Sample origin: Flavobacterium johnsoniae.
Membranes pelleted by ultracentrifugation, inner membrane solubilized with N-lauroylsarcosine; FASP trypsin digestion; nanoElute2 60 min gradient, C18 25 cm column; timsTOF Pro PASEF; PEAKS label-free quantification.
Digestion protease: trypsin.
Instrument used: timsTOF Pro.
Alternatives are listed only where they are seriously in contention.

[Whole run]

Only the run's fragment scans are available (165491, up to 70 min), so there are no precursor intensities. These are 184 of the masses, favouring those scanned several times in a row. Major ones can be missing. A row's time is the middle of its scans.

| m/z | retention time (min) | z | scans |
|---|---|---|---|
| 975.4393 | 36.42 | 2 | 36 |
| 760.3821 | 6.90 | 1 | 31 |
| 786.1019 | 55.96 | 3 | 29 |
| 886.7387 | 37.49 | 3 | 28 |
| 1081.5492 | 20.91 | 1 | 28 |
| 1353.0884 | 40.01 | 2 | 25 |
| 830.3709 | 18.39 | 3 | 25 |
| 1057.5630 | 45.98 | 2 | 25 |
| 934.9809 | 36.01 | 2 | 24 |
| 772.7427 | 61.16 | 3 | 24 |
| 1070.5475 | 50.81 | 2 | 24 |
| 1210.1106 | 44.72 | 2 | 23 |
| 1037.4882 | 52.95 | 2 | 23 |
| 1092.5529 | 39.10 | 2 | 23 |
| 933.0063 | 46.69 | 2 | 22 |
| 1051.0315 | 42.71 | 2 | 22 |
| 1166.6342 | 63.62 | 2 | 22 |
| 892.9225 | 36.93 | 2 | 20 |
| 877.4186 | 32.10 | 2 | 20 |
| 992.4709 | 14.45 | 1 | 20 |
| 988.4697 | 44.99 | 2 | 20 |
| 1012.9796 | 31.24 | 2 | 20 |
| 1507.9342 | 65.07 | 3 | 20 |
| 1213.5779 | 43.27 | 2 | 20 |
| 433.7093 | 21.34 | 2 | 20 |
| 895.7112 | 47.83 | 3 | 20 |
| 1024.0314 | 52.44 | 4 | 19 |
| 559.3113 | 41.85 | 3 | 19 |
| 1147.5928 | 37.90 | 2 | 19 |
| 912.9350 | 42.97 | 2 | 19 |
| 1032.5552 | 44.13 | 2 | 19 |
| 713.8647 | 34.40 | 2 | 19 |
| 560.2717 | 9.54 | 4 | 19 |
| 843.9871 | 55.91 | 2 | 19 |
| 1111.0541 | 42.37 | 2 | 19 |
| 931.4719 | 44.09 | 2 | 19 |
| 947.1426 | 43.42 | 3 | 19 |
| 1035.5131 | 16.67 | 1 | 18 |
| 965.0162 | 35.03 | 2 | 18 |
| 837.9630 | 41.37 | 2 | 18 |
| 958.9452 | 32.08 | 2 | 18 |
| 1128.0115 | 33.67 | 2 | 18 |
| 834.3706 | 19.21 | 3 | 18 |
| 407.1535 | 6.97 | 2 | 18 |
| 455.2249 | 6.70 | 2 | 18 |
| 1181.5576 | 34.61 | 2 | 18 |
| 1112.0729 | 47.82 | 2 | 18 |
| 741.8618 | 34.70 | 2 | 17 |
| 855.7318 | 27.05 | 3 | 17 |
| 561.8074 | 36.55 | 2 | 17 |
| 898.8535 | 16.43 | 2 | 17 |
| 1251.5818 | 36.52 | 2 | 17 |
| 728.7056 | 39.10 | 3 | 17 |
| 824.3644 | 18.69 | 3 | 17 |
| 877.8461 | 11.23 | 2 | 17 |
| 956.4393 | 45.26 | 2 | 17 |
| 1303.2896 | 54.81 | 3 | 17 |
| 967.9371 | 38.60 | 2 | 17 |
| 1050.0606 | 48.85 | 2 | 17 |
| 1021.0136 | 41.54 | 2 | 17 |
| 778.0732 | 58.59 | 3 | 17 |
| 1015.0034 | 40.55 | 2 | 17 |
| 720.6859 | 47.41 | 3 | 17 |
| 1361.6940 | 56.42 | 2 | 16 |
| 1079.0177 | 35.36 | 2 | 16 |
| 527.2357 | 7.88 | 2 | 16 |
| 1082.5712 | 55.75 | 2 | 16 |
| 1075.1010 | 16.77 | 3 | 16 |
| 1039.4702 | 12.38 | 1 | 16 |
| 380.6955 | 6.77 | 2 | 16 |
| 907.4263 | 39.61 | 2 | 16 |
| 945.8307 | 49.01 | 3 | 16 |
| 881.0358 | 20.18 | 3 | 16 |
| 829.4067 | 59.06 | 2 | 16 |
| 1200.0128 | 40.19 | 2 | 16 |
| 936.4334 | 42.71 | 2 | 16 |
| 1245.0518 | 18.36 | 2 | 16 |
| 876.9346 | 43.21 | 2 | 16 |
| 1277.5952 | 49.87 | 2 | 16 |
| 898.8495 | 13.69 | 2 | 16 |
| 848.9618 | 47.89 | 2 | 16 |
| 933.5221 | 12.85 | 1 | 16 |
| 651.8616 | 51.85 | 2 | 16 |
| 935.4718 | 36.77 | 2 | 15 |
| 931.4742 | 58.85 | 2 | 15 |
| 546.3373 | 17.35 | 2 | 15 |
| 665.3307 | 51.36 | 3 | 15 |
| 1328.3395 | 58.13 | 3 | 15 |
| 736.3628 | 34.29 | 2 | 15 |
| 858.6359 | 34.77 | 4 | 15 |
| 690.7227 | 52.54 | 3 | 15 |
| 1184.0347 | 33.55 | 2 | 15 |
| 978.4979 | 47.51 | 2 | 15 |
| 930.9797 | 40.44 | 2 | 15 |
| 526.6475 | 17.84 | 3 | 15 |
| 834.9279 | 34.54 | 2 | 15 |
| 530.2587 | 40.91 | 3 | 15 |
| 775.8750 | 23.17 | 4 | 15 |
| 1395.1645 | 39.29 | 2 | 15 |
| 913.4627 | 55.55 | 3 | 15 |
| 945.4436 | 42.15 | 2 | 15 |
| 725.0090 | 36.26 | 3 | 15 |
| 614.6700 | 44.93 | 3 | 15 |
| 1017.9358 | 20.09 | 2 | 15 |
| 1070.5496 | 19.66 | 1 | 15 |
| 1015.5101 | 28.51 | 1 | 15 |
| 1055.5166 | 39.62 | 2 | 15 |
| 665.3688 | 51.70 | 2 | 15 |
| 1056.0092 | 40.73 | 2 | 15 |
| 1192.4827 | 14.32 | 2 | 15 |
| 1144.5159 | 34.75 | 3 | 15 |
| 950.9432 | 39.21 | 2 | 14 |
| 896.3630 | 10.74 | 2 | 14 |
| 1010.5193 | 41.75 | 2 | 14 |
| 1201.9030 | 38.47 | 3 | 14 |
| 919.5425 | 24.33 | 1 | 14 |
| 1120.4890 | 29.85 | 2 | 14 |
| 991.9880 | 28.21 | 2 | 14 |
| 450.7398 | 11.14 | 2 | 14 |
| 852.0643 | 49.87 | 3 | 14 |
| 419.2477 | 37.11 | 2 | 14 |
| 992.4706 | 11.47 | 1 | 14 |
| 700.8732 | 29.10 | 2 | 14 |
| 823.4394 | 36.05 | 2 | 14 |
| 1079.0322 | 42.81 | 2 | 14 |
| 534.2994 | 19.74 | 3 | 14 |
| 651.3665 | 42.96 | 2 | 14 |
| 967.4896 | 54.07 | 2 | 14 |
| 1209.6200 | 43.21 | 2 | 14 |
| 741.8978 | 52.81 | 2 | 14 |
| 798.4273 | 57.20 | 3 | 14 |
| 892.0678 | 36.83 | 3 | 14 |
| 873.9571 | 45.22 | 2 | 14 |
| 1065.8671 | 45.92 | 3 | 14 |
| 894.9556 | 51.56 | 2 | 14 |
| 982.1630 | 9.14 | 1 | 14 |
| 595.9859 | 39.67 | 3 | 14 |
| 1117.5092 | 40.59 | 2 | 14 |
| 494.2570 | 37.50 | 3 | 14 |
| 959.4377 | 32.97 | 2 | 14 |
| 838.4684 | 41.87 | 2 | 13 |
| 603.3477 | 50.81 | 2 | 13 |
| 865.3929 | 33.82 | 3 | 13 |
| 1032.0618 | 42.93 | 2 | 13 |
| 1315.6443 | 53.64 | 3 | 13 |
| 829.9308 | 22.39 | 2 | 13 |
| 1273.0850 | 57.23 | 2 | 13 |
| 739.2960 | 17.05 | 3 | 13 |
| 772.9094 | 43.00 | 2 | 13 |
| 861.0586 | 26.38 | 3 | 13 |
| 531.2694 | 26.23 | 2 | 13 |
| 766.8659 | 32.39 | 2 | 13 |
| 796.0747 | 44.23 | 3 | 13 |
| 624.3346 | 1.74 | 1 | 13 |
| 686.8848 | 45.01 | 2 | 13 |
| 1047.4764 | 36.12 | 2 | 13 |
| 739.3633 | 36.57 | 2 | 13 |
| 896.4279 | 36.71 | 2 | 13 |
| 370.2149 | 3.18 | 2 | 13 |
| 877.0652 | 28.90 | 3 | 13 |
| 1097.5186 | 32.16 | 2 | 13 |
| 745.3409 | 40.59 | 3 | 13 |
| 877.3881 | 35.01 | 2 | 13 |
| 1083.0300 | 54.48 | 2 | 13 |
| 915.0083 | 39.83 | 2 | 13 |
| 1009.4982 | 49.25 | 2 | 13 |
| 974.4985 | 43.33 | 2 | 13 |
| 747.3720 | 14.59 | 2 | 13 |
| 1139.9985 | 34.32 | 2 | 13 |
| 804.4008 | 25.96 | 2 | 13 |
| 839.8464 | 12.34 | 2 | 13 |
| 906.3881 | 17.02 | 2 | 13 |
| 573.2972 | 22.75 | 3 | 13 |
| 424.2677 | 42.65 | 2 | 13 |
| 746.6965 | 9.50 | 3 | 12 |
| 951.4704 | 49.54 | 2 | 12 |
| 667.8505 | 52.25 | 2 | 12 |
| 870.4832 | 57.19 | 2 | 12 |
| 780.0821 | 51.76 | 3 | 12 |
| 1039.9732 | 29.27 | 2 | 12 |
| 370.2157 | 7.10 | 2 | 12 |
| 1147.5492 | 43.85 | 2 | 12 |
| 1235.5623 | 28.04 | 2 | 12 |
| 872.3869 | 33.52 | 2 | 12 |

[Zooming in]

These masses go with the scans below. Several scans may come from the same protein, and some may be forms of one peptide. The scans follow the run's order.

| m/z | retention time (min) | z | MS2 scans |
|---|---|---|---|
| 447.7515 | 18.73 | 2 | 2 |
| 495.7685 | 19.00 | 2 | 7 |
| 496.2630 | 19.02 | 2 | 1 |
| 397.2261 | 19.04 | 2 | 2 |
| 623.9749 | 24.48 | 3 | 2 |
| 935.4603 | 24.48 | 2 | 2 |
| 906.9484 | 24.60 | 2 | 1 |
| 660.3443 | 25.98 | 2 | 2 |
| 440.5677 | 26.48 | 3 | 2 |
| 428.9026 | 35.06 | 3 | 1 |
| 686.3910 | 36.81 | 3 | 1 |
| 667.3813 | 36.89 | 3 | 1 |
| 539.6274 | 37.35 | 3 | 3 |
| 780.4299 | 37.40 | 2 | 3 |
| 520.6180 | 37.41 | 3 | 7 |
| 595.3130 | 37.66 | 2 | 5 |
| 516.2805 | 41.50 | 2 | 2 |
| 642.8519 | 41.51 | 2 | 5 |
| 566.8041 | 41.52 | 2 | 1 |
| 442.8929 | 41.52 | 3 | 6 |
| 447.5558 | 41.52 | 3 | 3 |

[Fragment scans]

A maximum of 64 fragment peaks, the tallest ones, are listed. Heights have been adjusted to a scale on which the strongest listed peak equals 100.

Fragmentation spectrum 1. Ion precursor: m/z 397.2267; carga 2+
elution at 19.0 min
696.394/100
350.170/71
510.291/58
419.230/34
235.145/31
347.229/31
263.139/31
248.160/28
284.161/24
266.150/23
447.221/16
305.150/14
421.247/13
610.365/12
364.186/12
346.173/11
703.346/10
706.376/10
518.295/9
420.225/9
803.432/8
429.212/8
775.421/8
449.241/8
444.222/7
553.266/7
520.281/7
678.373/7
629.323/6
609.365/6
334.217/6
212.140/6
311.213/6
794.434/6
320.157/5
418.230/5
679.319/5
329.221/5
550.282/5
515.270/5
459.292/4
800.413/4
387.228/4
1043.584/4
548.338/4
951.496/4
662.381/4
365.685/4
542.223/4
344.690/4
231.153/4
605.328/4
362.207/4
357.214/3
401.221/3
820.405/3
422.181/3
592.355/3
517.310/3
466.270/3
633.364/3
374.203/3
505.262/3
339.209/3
Potential peptides:
1. PSVYVTK	0.99
What each peak is: 235.145 = int. VY-CO | 248.160 = y2 | 263.139 = int. VY | 266.150 = b3-H2O | 284.161 = b3 | 329.221 = y3-H2O | 347.229 = y3 | 350.170 = int. SVY | 362.207 = int. VYV | 364.186 = int. YVT | 419.230 = a4 | 429.212 = b4-H2O | 447.221 = b4 | 449.241 = int. SVYV | 510.291 = y4 | 609.365 = y5 | 629.323 = b6-H2O | 678.373 = y6-H2O | 696.394 = y6

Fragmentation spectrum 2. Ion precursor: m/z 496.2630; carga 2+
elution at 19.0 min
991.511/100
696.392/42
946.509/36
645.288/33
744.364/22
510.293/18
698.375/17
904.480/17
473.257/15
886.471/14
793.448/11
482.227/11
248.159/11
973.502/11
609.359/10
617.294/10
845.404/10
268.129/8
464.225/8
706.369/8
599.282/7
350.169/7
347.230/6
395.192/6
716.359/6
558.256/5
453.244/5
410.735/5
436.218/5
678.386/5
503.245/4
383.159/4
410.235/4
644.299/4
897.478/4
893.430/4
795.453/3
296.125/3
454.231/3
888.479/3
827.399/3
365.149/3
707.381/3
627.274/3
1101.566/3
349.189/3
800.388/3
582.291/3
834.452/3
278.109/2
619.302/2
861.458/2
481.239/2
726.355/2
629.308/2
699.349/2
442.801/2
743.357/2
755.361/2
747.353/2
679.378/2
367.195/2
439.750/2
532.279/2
Compared with scan 1, this peptide measures about 198.07 Da heavier. The peaks in common include scan 1's y2, y3, y4, y5 and y6. Shifted by that mass: scan 1's b3 to 482.227 (b5 here), b4 to 645.288 (b6 here).
Potential peptides:
1. N[Ammonia-loss]TPSVYVTK	0.75
What each peak is: 248.159 = y2 | 268.129 = a3 | 278.109 = b3-H2O | 296.125 = b3 | 347.230 = y3 | 350.169 = int. SVY | 365.149 = b4-H2O | 383.159 = b4 | 454.231 = a5 | 482.227 = b5 | 510.293 = y4 | 609.359 = y5 | 617.294 = a6 | 627.274 = b6-H2O | 645.288 = b6 | 678.386 = y6-H2O | 679.378 = y6-NH3 | 696.392 = y6 | 716.359 = a7 | 726.355 = b7-H2O | 744.364 = b7 | 793.448 = y7 | 827.399 = b8-H2O | 845.404 = b8 | 991.511 = prec

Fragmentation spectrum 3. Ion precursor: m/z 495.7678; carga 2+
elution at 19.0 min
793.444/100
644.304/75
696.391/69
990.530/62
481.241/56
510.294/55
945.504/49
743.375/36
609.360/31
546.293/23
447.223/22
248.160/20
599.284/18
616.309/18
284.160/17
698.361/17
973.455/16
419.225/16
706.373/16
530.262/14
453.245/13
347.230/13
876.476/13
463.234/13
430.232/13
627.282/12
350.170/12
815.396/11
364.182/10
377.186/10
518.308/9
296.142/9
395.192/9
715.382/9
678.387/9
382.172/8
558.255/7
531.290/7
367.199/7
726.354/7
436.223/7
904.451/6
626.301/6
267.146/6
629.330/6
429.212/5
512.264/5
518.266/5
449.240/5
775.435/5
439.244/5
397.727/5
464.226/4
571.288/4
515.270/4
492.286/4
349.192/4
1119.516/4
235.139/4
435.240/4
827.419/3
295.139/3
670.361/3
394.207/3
Relative to scan 1, this peptide measures about 197.08 Da heavier. Shared peaks include that scan's y2, y3, y4, y5 and y6. Shifted by that mass: scan 1's b3 to 481.241 (b5 here), b4 to 644.304 (b6 here).
Potential peptides:
1. NT[Dehydrated]PSVYVTK	0.90
What each peak is: 248.160 = y2 | 267.146 = a3 | 284.160 = int. PSV | 295.139 = b3 | 347.230 = y3 | 350.170 = int. SVY | 367.199 = int. T[Dehydrated]PSV | 382.172 = b4 | 430.232 = y8-NH3++ | 447.223 = int. PSVY | 449.240 = int. SVYV | 453.245 = a5 | 463.234 = b5-H2O | 481.241 = b5 | 492.286 = y4-H2O | 510.294 = y4 | 546.293 = int. PSVYV | 609.360 = y5 | 616.309 = a6 | 627.282 = b6-NH3 | 644.304 = b6 | 678.387 = y6-H2O | 696.391 = y6 | 715.382 = a7 | 726.354 = b7-NH3 | 743.375 = b7 | 775.435 = y7-H2O | 793.444 = y7 | 876.476 = y8 | 990.530 = prec

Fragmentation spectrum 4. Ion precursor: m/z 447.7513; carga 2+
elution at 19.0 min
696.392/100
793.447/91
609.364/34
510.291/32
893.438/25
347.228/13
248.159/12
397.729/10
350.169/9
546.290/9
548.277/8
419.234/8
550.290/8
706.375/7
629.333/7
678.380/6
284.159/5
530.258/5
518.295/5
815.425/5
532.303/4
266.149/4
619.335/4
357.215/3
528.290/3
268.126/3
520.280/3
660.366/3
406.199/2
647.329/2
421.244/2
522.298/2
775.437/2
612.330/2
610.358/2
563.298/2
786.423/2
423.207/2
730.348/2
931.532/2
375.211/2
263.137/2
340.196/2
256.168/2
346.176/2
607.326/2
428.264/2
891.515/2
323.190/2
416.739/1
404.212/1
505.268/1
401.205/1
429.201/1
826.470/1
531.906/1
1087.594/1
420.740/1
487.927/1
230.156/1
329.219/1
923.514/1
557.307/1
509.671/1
Relative to scan 1, the neutral mass is about 101.05 Da heavier. The peaks in common include scan 1's y2, y3, y4, y5 and y6. Moved by the same mass: that scan's b4 to 548.277 (b5 here).
Potential peptides:
1. TPSVYVTK	0.99
What each peak is: 248.159 = y2 | 263.137 = int. VY | 266.149 = int. PSV-H2O | 268.126 = b3-H2O | 284.159 = int. PSV | 329.219 = y3-H2O | 347.228 = y3 | 350.169 = int. SVY | 510.291 = y4 | 530.258 = b5-H2O | 546.290 = int. PSVYV | 548.277 = b5 | 609.364 = y5 | 629.333 = b6-H2O | 647.329 = b6 | 678.380 = y6-H2O | 696.392 = y6 | 775.437 = y7-H2O | 793.447 = y7

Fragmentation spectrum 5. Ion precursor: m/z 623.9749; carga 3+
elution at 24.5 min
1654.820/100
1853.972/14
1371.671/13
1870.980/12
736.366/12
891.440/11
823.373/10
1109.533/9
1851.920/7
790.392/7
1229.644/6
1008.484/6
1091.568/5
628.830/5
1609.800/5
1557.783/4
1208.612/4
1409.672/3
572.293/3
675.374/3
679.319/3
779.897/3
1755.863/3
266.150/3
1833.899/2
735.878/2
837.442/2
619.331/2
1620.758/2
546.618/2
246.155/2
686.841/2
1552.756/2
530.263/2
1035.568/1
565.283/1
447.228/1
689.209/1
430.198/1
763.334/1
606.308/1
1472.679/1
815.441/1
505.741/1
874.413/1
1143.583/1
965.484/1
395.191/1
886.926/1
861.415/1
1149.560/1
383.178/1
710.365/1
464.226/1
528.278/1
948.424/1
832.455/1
Potential peptides:
1. NTPSVYVTK[Carbamidomethyl]SGGGFGDAR	0.90
What each peak is: 246.155 = y2 | 447.228 = int. PSVY | 565.283 = y5 | 679.319 = y7 | 735.878 = y14++ | 823.373 = y9 | 1008.484 = y10 | 1109.533 = y11 | 1208.612 = y12 | 1371.671 = y13 | 1557.783 = y15 | 1654.820 = y16 | 1755.863 = y17

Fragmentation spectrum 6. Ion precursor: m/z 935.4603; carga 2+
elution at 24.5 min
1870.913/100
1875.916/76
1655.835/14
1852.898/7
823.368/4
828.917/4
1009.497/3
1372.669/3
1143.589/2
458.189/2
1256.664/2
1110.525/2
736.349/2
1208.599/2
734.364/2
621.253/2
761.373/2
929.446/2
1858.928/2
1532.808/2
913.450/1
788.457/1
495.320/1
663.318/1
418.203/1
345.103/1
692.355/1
Potential peptides:
1. NTPSVYVTK[Carbamidomethyl]SGGGFGDAR	0.40
What each peak is: 418.203 = y4 | 823.368 = y9 | 1208.599 = y12

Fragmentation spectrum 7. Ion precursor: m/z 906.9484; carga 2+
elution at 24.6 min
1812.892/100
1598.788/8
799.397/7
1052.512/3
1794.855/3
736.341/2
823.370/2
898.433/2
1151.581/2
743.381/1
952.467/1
Compared with scan 5, the neutral mass is about 57.02 Da lighter. Recurring here: scan 5's y9. Moved by the same mass: that scan's y11 to 1052.512, y12 to 1151.581.
Potential peptides:
1. NTPSVYVTKSGGGFGDAR	0.90
What each peak is: 736.341 = y8 | 799.397 = y16++ | 823.370 = y9 | 898.433 = prec-NH3++ | 1052.512 = y11 | 1151.581 = y12 | 1812.892 = prec

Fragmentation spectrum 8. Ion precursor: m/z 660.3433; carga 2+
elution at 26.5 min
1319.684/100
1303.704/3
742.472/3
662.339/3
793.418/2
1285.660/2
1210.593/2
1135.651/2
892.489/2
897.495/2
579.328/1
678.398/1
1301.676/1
Potential peptides:
1. SGGGFGDARINIR	0.60
What each peak is: 742.472 = y6 | 897.495 = y8-NH3 | 1319.684 = prec

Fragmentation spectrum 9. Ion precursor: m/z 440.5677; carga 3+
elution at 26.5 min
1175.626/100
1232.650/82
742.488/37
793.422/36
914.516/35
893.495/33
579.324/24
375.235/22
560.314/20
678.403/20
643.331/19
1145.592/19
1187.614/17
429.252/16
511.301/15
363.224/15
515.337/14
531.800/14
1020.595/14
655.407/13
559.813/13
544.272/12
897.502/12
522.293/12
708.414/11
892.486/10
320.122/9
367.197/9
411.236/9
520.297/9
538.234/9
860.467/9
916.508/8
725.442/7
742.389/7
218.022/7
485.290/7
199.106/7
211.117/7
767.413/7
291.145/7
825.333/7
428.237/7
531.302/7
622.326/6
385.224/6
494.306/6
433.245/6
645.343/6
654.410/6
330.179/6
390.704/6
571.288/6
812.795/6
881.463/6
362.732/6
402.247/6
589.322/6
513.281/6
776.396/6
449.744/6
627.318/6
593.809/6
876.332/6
Potential peptides:
1. SGGGFGDARINIR	0.99
What each peak is: 363.224 = y6-NH3++ | 385.224 = y3-NH3 | 402.247 = y3 | 429.252 = y7++ | 515.337 = y4 | 522.293 = y9-H2O++ | 531.302 = y9++ | 559.813 = y10++ | 654.410 = y5-NH3 | 725.442 = y6-NH3 | 897.502 = y8-NH3 | 914.516 = y8 | 1145.592 = b12 | 1175.626 = y11 | 1232.650 = y12

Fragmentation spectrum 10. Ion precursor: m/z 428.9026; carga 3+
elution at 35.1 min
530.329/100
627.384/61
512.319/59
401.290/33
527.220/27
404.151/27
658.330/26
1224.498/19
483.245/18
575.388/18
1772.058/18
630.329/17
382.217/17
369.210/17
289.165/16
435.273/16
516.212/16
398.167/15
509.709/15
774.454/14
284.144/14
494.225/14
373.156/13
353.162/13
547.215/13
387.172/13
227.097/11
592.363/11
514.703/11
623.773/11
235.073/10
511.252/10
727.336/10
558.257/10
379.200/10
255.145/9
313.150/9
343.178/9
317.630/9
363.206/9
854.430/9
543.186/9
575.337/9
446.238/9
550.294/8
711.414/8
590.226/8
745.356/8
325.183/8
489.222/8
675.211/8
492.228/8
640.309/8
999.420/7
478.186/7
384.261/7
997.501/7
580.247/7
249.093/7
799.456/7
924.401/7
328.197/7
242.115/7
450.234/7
Potential peptides:
1. LGT[Dehydrated]QEFPEILR	0.55
2. LGTQE[Dehydrated]FPEILR	0.30
Localization is not certain.
What each peak is for the leading candidate: 384.261 = y3-NH3 | 398.167 = int. GT[Dehydrated]QE | 401.290 = y3 | 494.225 = b5-NH3 | 511.252 = b5 | 512.319 = y4-H2O | 530.329 = y4 | 627.384 = y5 | 640.309 = b6-H2O | 774.454 = y6 | 997.501 = b9

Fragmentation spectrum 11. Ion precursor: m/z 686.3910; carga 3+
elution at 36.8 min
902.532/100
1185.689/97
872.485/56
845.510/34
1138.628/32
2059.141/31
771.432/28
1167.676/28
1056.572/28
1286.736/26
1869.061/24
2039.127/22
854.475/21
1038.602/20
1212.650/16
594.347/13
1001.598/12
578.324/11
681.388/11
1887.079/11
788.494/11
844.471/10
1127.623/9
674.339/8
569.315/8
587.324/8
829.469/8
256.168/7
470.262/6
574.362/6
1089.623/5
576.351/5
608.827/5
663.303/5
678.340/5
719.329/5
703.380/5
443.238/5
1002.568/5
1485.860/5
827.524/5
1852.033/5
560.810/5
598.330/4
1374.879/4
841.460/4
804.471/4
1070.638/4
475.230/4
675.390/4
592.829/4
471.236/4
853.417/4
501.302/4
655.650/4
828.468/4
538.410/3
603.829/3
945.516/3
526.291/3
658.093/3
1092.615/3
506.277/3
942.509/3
Potential peptides:
1. GLGSSK[Carbamidomethyl]LATPSVGGTINIVTK	0.25
2. [Carbamidomethyl]-GLGSSKLATPSVGGTINIVTK	0.10
Localization is not certain.
What each peak is for the leading candidate: 501.302 = y10++ | 569.315 = b6-H2O | 574.362 = y5 | 578.324 = b12++ | 587.324 = b6 | 598.330 = b13-NH3++ | 771.432 = b8 | 788.494 = y7 | 828.468 = y8-NH3 | 845.510 = y8 | 854.475 = b9-H2O | 872.485 = b9 | 902.532 = y9 | 1001.598 = y10 | 1056.572 = b11 | 1070.638 = y11-H2O | 1138.628 = b12-NH3 | 1167.676 = y12-H2O | 1185.689 = y12 | 1212.650 = b13 | 1286.736 = y13 | 1869.061 = y19-H2O | 1887.079 = y19

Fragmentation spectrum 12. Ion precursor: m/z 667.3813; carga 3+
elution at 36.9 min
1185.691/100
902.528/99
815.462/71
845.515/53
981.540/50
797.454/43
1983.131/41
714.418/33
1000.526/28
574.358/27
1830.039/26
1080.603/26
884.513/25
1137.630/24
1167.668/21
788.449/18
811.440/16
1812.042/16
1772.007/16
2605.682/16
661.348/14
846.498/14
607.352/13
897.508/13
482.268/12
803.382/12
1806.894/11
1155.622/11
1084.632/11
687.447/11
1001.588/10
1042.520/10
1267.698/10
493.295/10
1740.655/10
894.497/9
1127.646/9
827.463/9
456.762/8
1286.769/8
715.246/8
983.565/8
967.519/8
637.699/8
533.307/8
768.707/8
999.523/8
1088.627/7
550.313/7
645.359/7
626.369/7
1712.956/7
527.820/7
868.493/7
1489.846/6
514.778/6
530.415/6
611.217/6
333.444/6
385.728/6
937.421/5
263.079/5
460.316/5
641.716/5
Potential peptides:
1. GLGSSKLATPSVGGTINIVTK	0.99
What each peak is: 456.762 = b10++ | 460.316 = y4 | 574.358 = y5 | 687.447 = y6 | 714.418 = b8 | 797.454 = b9-H2O | 815.462 = b9 | 827.463 = b18++ | 845.515 = y8 | 868.493 = b19-NH3++ | 884.513 = y9-H2O | 894.497 = b10-H2O | 902.528 = y9 | 981.540 = b11-H2O | 1001.588 = y10 | 1080.603 = b12-H2O | 1088.627 = y11 | 1127.646 = a13 | 1137.630 = b13-H2O | 1155.622 = b13 | 1167.668 = y12-H2O | 1185.691 = y12 | 1812.042 = y19-H2O | 1830.039 = y19

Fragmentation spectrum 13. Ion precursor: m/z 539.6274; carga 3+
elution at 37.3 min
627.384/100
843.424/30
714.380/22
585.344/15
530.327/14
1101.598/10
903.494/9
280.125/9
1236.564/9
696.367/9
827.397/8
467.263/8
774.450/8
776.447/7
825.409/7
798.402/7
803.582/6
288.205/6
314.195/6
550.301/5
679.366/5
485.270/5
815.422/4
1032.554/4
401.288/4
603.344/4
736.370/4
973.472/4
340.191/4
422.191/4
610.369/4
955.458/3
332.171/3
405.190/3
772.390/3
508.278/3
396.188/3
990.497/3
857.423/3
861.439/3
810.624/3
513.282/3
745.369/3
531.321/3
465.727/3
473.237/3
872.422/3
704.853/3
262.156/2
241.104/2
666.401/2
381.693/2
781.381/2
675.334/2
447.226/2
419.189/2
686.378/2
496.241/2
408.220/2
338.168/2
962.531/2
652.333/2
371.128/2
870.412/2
Potential peptides:
1. EK[Carbamidomethyl]LGTQEFPEILR	0.55
2. [Carbamidomethyl]-EKLGTQEFPEILR	0.10
Localization is not certain.
What each peak is for the leading candidate: 288.205 = y2 | 314.195 = y5++ | 401.288 = y3 | 467.263 = b4-H2O | 485.270 = b4 | 530.327 = y4 | 627.384 = y5 | 696.367 = b6-H2O | 714.380 = b6 | 774.450 = y6 | 815.422 = a7 | 825.409 = b7-H2O | 843.424 = b7 | 903.494 = y7 | 973.472 = b8-NH3 | 990.497 = b8

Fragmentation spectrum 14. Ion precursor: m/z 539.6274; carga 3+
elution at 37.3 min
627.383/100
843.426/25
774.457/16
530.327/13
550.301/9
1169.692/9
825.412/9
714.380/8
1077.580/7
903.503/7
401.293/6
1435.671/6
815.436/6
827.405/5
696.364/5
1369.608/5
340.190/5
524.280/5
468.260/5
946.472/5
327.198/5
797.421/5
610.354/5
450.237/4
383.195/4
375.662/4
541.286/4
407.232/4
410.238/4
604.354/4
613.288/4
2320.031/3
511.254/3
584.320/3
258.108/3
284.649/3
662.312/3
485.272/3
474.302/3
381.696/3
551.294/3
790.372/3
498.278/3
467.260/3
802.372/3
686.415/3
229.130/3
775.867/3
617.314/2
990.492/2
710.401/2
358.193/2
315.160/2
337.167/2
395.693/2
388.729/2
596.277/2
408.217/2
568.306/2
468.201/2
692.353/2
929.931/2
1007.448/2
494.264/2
Potential peptides:
1. EK[Carbamidomethyl]LGTQEFPEILR	0.60
2. [Carbamidomethyl]-EKLGTQEFPEILR	0.05
3. E[Carbamidomethyl]KLGTQEFPEILR	0.05
Localization is not certain.
What each peak is for the leading candidate: 258.108 = int. QE | 315.160 = b2 | 340.190 = int. PEI | 401.293 = y3 | 410.238 = b3-H2O | 467.260 = b4-H2O | 485.272 = b4 | 530.327 = y4 | 568.306 = b5-H2O | 610.354 = y5-NH3 | 627.383 = y5 | 696.364 = b6-H2O | 714.380 = b6 | 774.457 = y6 | 825.412 = b7-H2O | 843.426 = b7 | 903.503 = y7 | 990.492 = b8

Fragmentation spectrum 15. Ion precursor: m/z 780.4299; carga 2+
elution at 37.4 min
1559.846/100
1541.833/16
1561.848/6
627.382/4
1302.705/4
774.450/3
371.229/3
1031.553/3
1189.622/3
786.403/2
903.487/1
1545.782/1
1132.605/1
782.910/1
Potential peptides:
1. EKLGTQEFPEILR	0.99
What each peak is: 371.229 = b3 | 627.382 = y5 | 774.450 = y6 | 786.403 = b7 | 903.487 = y7 | 1031.553 = y8 | 1132.605 = y9 | 1189.622 = y10 | 1302.705 = y11 | 1559.846 = prec

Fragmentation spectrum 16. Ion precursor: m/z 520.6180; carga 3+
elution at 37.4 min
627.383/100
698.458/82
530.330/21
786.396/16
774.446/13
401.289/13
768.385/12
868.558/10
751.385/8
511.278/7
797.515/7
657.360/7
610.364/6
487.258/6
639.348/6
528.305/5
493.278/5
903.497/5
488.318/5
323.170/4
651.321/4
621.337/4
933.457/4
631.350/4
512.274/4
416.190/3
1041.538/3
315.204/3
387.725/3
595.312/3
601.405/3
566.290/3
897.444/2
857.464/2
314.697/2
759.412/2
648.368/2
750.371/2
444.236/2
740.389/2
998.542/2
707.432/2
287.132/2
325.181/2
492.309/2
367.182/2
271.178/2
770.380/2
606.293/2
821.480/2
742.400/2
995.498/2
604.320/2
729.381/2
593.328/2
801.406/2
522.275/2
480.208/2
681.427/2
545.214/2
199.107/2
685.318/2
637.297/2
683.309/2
The same neutral mass as scan 15, in a different charge state and at about the same time. The peaks in common include that scan's b7, y5, y6 and y7.
Potential peptides:
1. EKLGTQEFPEILR	0.99
What each peak is: 271.178 = y2-NH3 | 287.132 = int. GTQ | 387.725 = y6++ | 401.289 = y3 | 487.258 = int. FPEI | 511.278 = b5-H2O | 512.274 = b5-NH3 | 530.330 = y4 | 595.312 = y10++ | 610.364 = y5-NH3 | 627.383 = y5 | 639.348 = b6-H2O | 657.360 = b6 | 768.385 = b7-H2O | 774.446 = y6 | 786.396 = b7 | 903.497 = y7 | 933.457 = b8
Looks chimeric with: TAAVPLTVLR, 2+, precursor 520.83. Ions: 488.318 = y4 | 601.405 = y5 | 698.458 = y6 | 868.558 = y8

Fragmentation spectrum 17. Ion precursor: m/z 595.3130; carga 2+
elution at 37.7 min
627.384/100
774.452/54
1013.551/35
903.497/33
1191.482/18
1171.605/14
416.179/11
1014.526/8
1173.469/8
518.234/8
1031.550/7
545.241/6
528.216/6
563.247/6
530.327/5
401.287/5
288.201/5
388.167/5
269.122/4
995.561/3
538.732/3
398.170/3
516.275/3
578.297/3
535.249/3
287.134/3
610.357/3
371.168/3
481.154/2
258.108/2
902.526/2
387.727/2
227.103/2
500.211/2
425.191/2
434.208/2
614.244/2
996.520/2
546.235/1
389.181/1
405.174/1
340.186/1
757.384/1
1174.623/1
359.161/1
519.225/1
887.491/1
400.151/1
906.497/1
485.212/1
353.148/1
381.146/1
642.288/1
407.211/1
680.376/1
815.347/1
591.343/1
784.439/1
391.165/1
Relative to scan 16, this peptide measures about 370.22 Da lighter. The peaks in common include scan 16's y3, y4, y5, y6, y6++ and y7. Shifted by that mass: scan 16's b6 to 287.134 (b3 here), b7 to 416.179 (b4 here), b8 to 563.247 (b5 here).
Potential peptides:
1. GTQEFPEILR	0.99
What each peak is: 227.103 = int. PE | 258.108 = int. QE | 269.122 = b3-H2O | 287.134 = b3 | 288.201 = y2 | 340.186 = int. PEI | 387.727 = y6++ | 398.170 = b4-H2O | 401.287 = y3 | 405.174 = int. QEF | 416.179 = b4 | 516.275 = y8++ | 530.327 = y4 | 535.249 = a5 | 545.241 = b5-H2O | 563.247 = b5 | 610.357 = y5-NH3 | 627.384 = y5 | 642.288 = b6-H2O | 774.452 = y6 | 903.497 = y7 | 1013.551 = y8-H2O | 1014.526 = y8-NH3 | 1031.550 = y8

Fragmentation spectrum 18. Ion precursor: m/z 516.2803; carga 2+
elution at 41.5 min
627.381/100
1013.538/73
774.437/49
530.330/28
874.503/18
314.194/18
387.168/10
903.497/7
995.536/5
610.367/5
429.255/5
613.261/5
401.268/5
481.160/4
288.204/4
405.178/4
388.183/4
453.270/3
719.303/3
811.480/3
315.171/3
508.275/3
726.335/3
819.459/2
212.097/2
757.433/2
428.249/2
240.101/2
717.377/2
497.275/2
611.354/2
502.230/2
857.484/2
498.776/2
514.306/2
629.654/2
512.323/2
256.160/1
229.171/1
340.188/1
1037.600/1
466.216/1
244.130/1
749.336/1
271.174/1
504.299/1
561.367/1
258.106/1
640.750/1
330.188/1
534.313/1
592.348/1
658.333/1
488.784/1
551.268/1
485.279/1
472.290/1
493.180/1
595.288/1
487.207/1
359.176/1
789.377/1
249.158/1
Compared with scan 17, the neutral mass is about 158.07 Da lighter. Shared peaks include scan 17's y2, y4, y5, y6 and y7. Shifted by that mass: that scan's b4 to 258.106 (b2 here), b5 to 405.178 (b3 here).
Potential peptides:
1. QEFPEILR	0.98
What each peak is: 240.101 = b2-H2O | 258.106 = b2 | 271.174 = y2-NH3 | 288.204 = y2 | 314.194 = y5++ | 340.188 = int. PEI | 387.168 = b3-H2O | 405.178 = b3 | 453.270 = int. PEIL | 502.230 = b4 | 512.323 = y4-H2O | 530.330 = y4 | 610.367 = y5-NH3 | 613.261 = b5-H2O | 627.381 = y5 | 726.335 = b6-H2O | 757.433 = y6-NH3 | 774.437 = y6 | 903.497 = y7

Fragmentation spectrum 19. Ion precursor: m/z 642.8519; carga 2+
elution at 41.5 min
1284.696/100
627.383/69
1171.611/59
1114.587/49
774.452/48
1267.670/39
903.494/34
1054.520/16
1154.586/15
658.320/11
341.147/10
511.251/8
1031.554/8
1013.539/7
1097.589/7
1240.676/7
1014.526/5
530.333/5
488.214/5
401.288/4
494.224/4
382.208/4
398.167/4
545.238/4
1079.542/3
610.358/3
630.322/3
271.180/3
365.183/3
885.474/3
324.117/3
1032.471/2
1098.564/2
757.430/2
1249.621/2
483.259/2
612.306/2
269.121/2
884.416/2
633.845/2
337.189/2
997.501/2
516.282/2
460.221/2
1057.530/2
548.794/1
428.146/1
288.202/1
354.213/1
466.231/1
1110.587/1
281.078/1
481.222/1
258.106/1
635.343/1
Against scan 17, this peptide measures about 95.08 Da heavier. The peaks in common include scan 17's y2, y3, y4, y5, y6, y7, y8 and y8++. Moved by the same mass: that scan's b3 to 382.208 (b4 here), b4 to 511.251 (b5 here), b5 to 658.320 (b6 here).
Potential peptides:
1. LGT[Dehydrated]QEFPEILR	0.90
What each peak is: 271.180 = y2-NH3 | 288.202 = y2 | 341.147 = int. T[Dehydrated]QE | 354.213 = a4 | 365.183 = b4-NH3 | 382.208 = b4 | 398.167 = int. GT[Dehydrated]QE | 401.288 = y3 | 483.259 = a5 | 488.214 = int. T[Dehydrated]QEF | 494.224 = b5-NH3 | 511.251 = b5 | 516.282 = y8++ | 530.333 = y4 | 548.794 = y9-H2O++ | 610.358 = y5-NH3 | 627.383 = y5 | 630.322 = a6 | 633.845 = prec-H2O++ | 658.320 = b6 | 757.430 = y6-NH3 | 774.452 = y6 | 884.416 = b8 | 903.494 = y7 | 997.501 = b9 | 1013.539 = y8-H2O | 1014.526 = y8-NH3 | 1031.554 = y8 | 1110.587 = b10 | 1114.587 = y9 | 1154.586 = y10-NH3 | 1171.611 = y10 | 1284.696 = prec

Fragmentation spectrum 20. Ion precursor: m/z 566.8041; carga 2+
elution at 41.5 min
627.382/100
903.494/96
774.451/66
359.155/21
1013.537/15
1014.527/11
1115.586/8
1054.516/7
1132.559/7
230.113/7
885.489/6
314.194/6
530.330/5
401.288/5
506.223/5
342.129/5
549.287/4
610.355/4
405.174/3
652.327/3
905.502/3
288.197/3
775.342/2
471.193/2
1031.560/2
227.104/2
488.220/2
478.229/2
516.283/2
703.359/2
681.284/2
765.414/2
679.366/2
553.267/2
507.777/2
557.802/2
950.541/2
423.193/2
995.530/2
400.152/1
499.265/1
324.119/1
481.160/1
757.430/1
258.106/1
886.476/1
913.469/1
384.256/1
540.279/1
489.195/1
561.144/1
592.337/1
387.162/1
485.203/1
Compared with scan 17, the neutral mass is about 57.02 Da lighter. The peaks in common include that scan's y3, y4, y5, y6, y7, y8 and y8++. Shifted by that mass: scan 17's b3 to 230.113 (b2 here), b4 to 359.155 (b3 here), b5 to 506.223 (b4 here).
Potential peptides:
1. TQEFPEILR	0.99
What each peak is: 227.104 = int. PE | 230.113 = b2 | 258.106 = int. QE | 314.194 = y5++ | 342.129 = b3-NH3 | 359.155 = b3 | 384.256 = y3-NH3 | 401.288 = y3 | 405.174 = int. QEF | 478.229 = a4 | 488.220 = b4-H2O | 489.195 = b4-NH3 | 506.223 = b4 | 516.283 = y8++ | 530.330 = y4 | 557.802 = prec-H2O++ | 610.355 = y5-NH3 | 627.382 = y5 | 757.430 = y6-NH3 | 774.451 = y6 | 885.489 = y7-H2O | 886.476 = y7-NH3 | 903.494 = y7 | 1013.537 = y8-H2O | 1014.527 = y8-NH3 | 1031.560 = y8

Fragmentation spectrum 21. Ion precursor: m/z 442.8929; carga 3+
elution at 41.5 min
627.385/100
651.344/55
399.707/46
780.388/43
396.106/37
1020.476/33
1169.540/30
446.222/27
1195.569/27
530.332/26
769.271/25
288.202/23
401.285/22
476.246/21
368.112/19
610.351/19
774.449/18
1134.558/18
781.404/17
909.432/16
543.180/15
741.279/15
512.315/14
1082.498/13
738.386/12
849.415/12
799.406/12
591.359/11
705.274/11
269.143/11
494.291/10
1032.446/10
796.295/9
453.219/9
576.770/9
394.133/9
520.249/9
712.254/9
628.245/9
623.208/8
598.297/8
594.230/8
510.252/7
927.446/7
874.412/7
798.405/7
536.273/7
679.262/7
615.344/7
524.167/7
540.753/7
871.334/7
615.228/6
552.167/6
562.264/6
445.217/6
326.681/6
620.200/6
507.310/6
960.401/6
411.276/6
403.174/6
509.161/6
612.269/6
Potential peptides:
1. LGTQEFPEILR with an aluminium ion in place of three protons (+23.958 Da); the site is not settled	0.90
What each peak is: 288.202 = y2 | 399.707 = y6++ | 401.285 = y3 | 536.273 = y4-H2O | 651.344 = y5 | 780.388 = y6-H2O | 798.405 = y6 | 909.432 = y7-H2O | 927.446 = y7 | 1195.569 = y10-H2O

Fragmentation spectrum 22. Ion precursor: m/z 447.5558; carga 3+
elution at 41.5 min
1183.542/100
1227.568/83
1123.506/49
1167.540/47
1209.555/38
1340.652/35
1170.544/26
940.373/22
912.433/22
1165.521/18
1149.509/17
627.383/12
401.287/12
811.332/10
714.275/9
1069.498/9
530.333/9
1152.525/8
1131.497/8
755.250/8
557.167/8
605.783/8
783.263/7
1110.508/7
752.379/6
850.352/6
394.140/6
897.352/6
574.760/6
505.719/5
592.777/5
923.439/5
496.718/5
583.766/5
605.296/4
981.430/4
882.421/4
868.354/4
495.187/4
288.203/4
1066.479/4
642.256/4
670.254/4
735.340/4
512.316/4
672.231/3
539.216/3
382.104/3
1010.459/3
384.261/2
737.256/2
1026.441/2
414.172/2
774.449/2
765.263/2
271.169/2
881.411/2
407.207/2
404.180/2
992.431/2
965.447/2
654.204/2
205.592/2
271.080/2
Relative to scan 19, this peptide measures about 55.96 Da heavier. The peaks in common include that scan's y2, y3, y4, y5 and y6. Moved by the same mass: that scan's b6 to 714.275, b8 to 940.373, y9 to 1170.544, y10 to 1227.568.
Potential peptides:
1. LGTQEFPEILR plus a calcium ion in place of two protons (+37.947 Da), site not determined	0.90
What each peak is: 288.203 = y2 | 384.261 = y3-NH3 | 401.287 = y3 | 512.316 = y4-H2O | 530.333 = y4 | 627.383 = y5 | 714.275 = b6 | 774.449 = y6 | 811.332 = b7 | 940.373 = b8 | 1069.498 = y8 | 1149.509 = b10-NH3 | 1170.544 = y9 | 1209.555 = y10-H2O | 1227.568 = y10 | 1340.652 = prec

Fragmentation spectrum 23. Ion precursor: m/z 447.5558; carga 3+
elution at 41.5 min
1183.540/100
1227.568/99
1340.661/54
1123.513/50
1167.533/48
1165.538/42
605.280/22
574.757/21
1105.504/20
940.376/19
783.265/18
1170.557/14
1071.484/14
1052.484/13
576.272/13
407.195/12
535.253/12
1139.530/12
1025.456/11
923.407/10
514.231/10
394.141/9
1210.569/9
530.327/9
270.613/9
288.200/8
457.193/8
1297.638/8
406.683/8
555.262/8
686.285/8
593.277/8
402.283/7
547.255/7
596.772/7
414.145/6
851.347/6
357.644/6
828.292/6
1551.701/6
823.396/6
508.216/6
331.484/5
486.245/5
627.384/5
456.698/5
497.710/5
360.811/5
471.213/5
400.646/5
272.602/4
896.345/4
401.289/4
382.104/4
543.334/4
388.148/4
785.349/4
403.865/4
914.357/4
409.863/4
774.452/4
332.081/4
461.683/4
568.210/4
The same precursor as scan 22 and at about the same time. Recurring here: scan 22's b8, y2, y3, y4, y5, y6, y9 and y10.
Potential peptides:
1. LGTQEFPEILR and a calcium ion in place of two protons (+37.947 Da), position not fixed by the fragments	0.90
What each peak is: 288.200 = y2 | 401.289 = y3 | 409.863 = y10+++ | 530.327 = y4 | 535.253 = y8++ | 605.280 = y10-H2O++ | 627.384 = y5 | 774.452 = y6 | 940.376 = b8 | 1052.484 = y8-NH3 | 1170.557 = y9 | 1227.568 = y10 | 1340.661 = prec

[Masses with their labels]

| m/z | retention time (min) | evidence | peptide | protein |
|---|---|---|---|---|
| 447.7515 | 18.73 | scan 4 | TPSVYVTK | SusC-like TonB-dependent receptor (A5FLZ8) |
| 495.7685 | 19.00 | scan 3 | NT[Dehydrated]PSVYVTK | SusC-like TonB-dependent receptor (A5FLZ8) |
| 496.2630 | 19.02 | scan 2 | N[Ammonia-loss]TPSVYVTK (uncertain) | SusC-like TonB-dependent receptor (A5FLZ8), if the peptide is right |
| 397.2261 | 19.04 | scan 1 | PSVYVTK | SusC-like TonB-dependent receptor (A5FLZ8) |
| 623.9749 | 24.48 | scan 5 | NTPSVYVTK[Carbamidomethyl]SGGGFGDAR | SusC-like TonB-dependent receptor (A5FLZ8) |
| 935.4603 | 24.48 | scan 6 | NTPSVYVTK[Carbamidomethyl]SGGGFGDAR (only a guess) | SusC-like TonB-dependent receptor (A5FLZ8), if the peptide is right |
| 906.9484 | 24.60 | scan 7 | NTPSVYVTKSGGGFGDAR | SusC-like TonB-dependent receptor (A5FLZ8) |
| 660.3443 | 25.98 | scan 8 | SGGGFGDARINIR (uncertain) | SusC-like TonB-dependent receptor (A5FLZ8), if the peptide is right |
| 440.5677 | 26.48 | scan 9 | SGGGFGDARINIR | SusC-like TonB-dependent receptor (A5FLZ8) |
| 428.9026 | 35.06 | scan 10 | LGT[Dehydrated]QEFPEILR (site uncertain) | SusC-like TonB-dependent receptor (A5FLZ8) |
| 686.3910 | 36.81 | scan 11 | GLGSSK[Carbamidomethyl]LATPSVGGTINIVTK (only a guess) | SusC-like TonB-dependent receptor (A5FLZ8), if the peptide is right |
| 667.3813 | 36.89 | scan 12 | GLGSSKLATPSVGGTINIVTK | SusC-like TonB-dependent receptor (A5FLZ8) |
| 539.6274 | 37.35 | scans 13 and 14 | EK[Carbamidomethyl]LGTQEFPEILR (uncertain) | SusC-like TonB-dependent receptor (A5FLZ8), if the peptide is right |
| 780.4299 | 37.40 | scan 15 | EKLGTQEFPEILR | SusC-like TonB-dependent receptor (A5FLZ8) |
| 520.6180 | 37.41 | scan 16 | EKLGTQEFPEILR | SusC-like TonB-dependent receptor (A5FLZ8) |
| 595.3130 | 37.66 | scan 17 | GTQEFPEILR | SusC-like TonB-dependent receptor (A5FLZ8) |
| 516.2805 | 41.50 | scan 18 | QEFPEILR | SusC-like TonB-dependent receptor (A5FLZ8) |
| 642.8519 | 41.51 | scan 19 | LGT[Dehydrated]QEFPEILR | SusC-like TonB-dependent receptor (A5FLZ8) |
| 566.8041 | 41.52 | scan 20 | TQEFPEILR | SusC-like TonB-dependent receptor (A5FLZ8) |
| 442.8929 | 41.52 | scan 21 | LGTQEFPEILR with an aluminium ion in place of three protons (+23.958 Da); the site is not settled | SusC-like TonB-dependent receptor (A5FLZ8) |
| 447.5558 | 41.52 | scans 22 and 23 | LGTQEFPEILR, carrying a calcium ion in place of two protons (+37.947 Da) at an undetermined site | SusC-like TonB-dependent receptor (A5FLZ8) |

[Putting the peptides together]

- Scans 1, 3, 4, 5, 7, 9, 10, 12, 15, 16, 17, 18, 19, 20, 21, 22 and 23: 11 peptides of SusC-like TonB-dependent receptor (Fjoh_0736, A5FLZ8). These scans cover residues 137-171 and 215-235 of its 942 residues. Scans 2, 6, 8, 11, 13 and 14 may belong here too.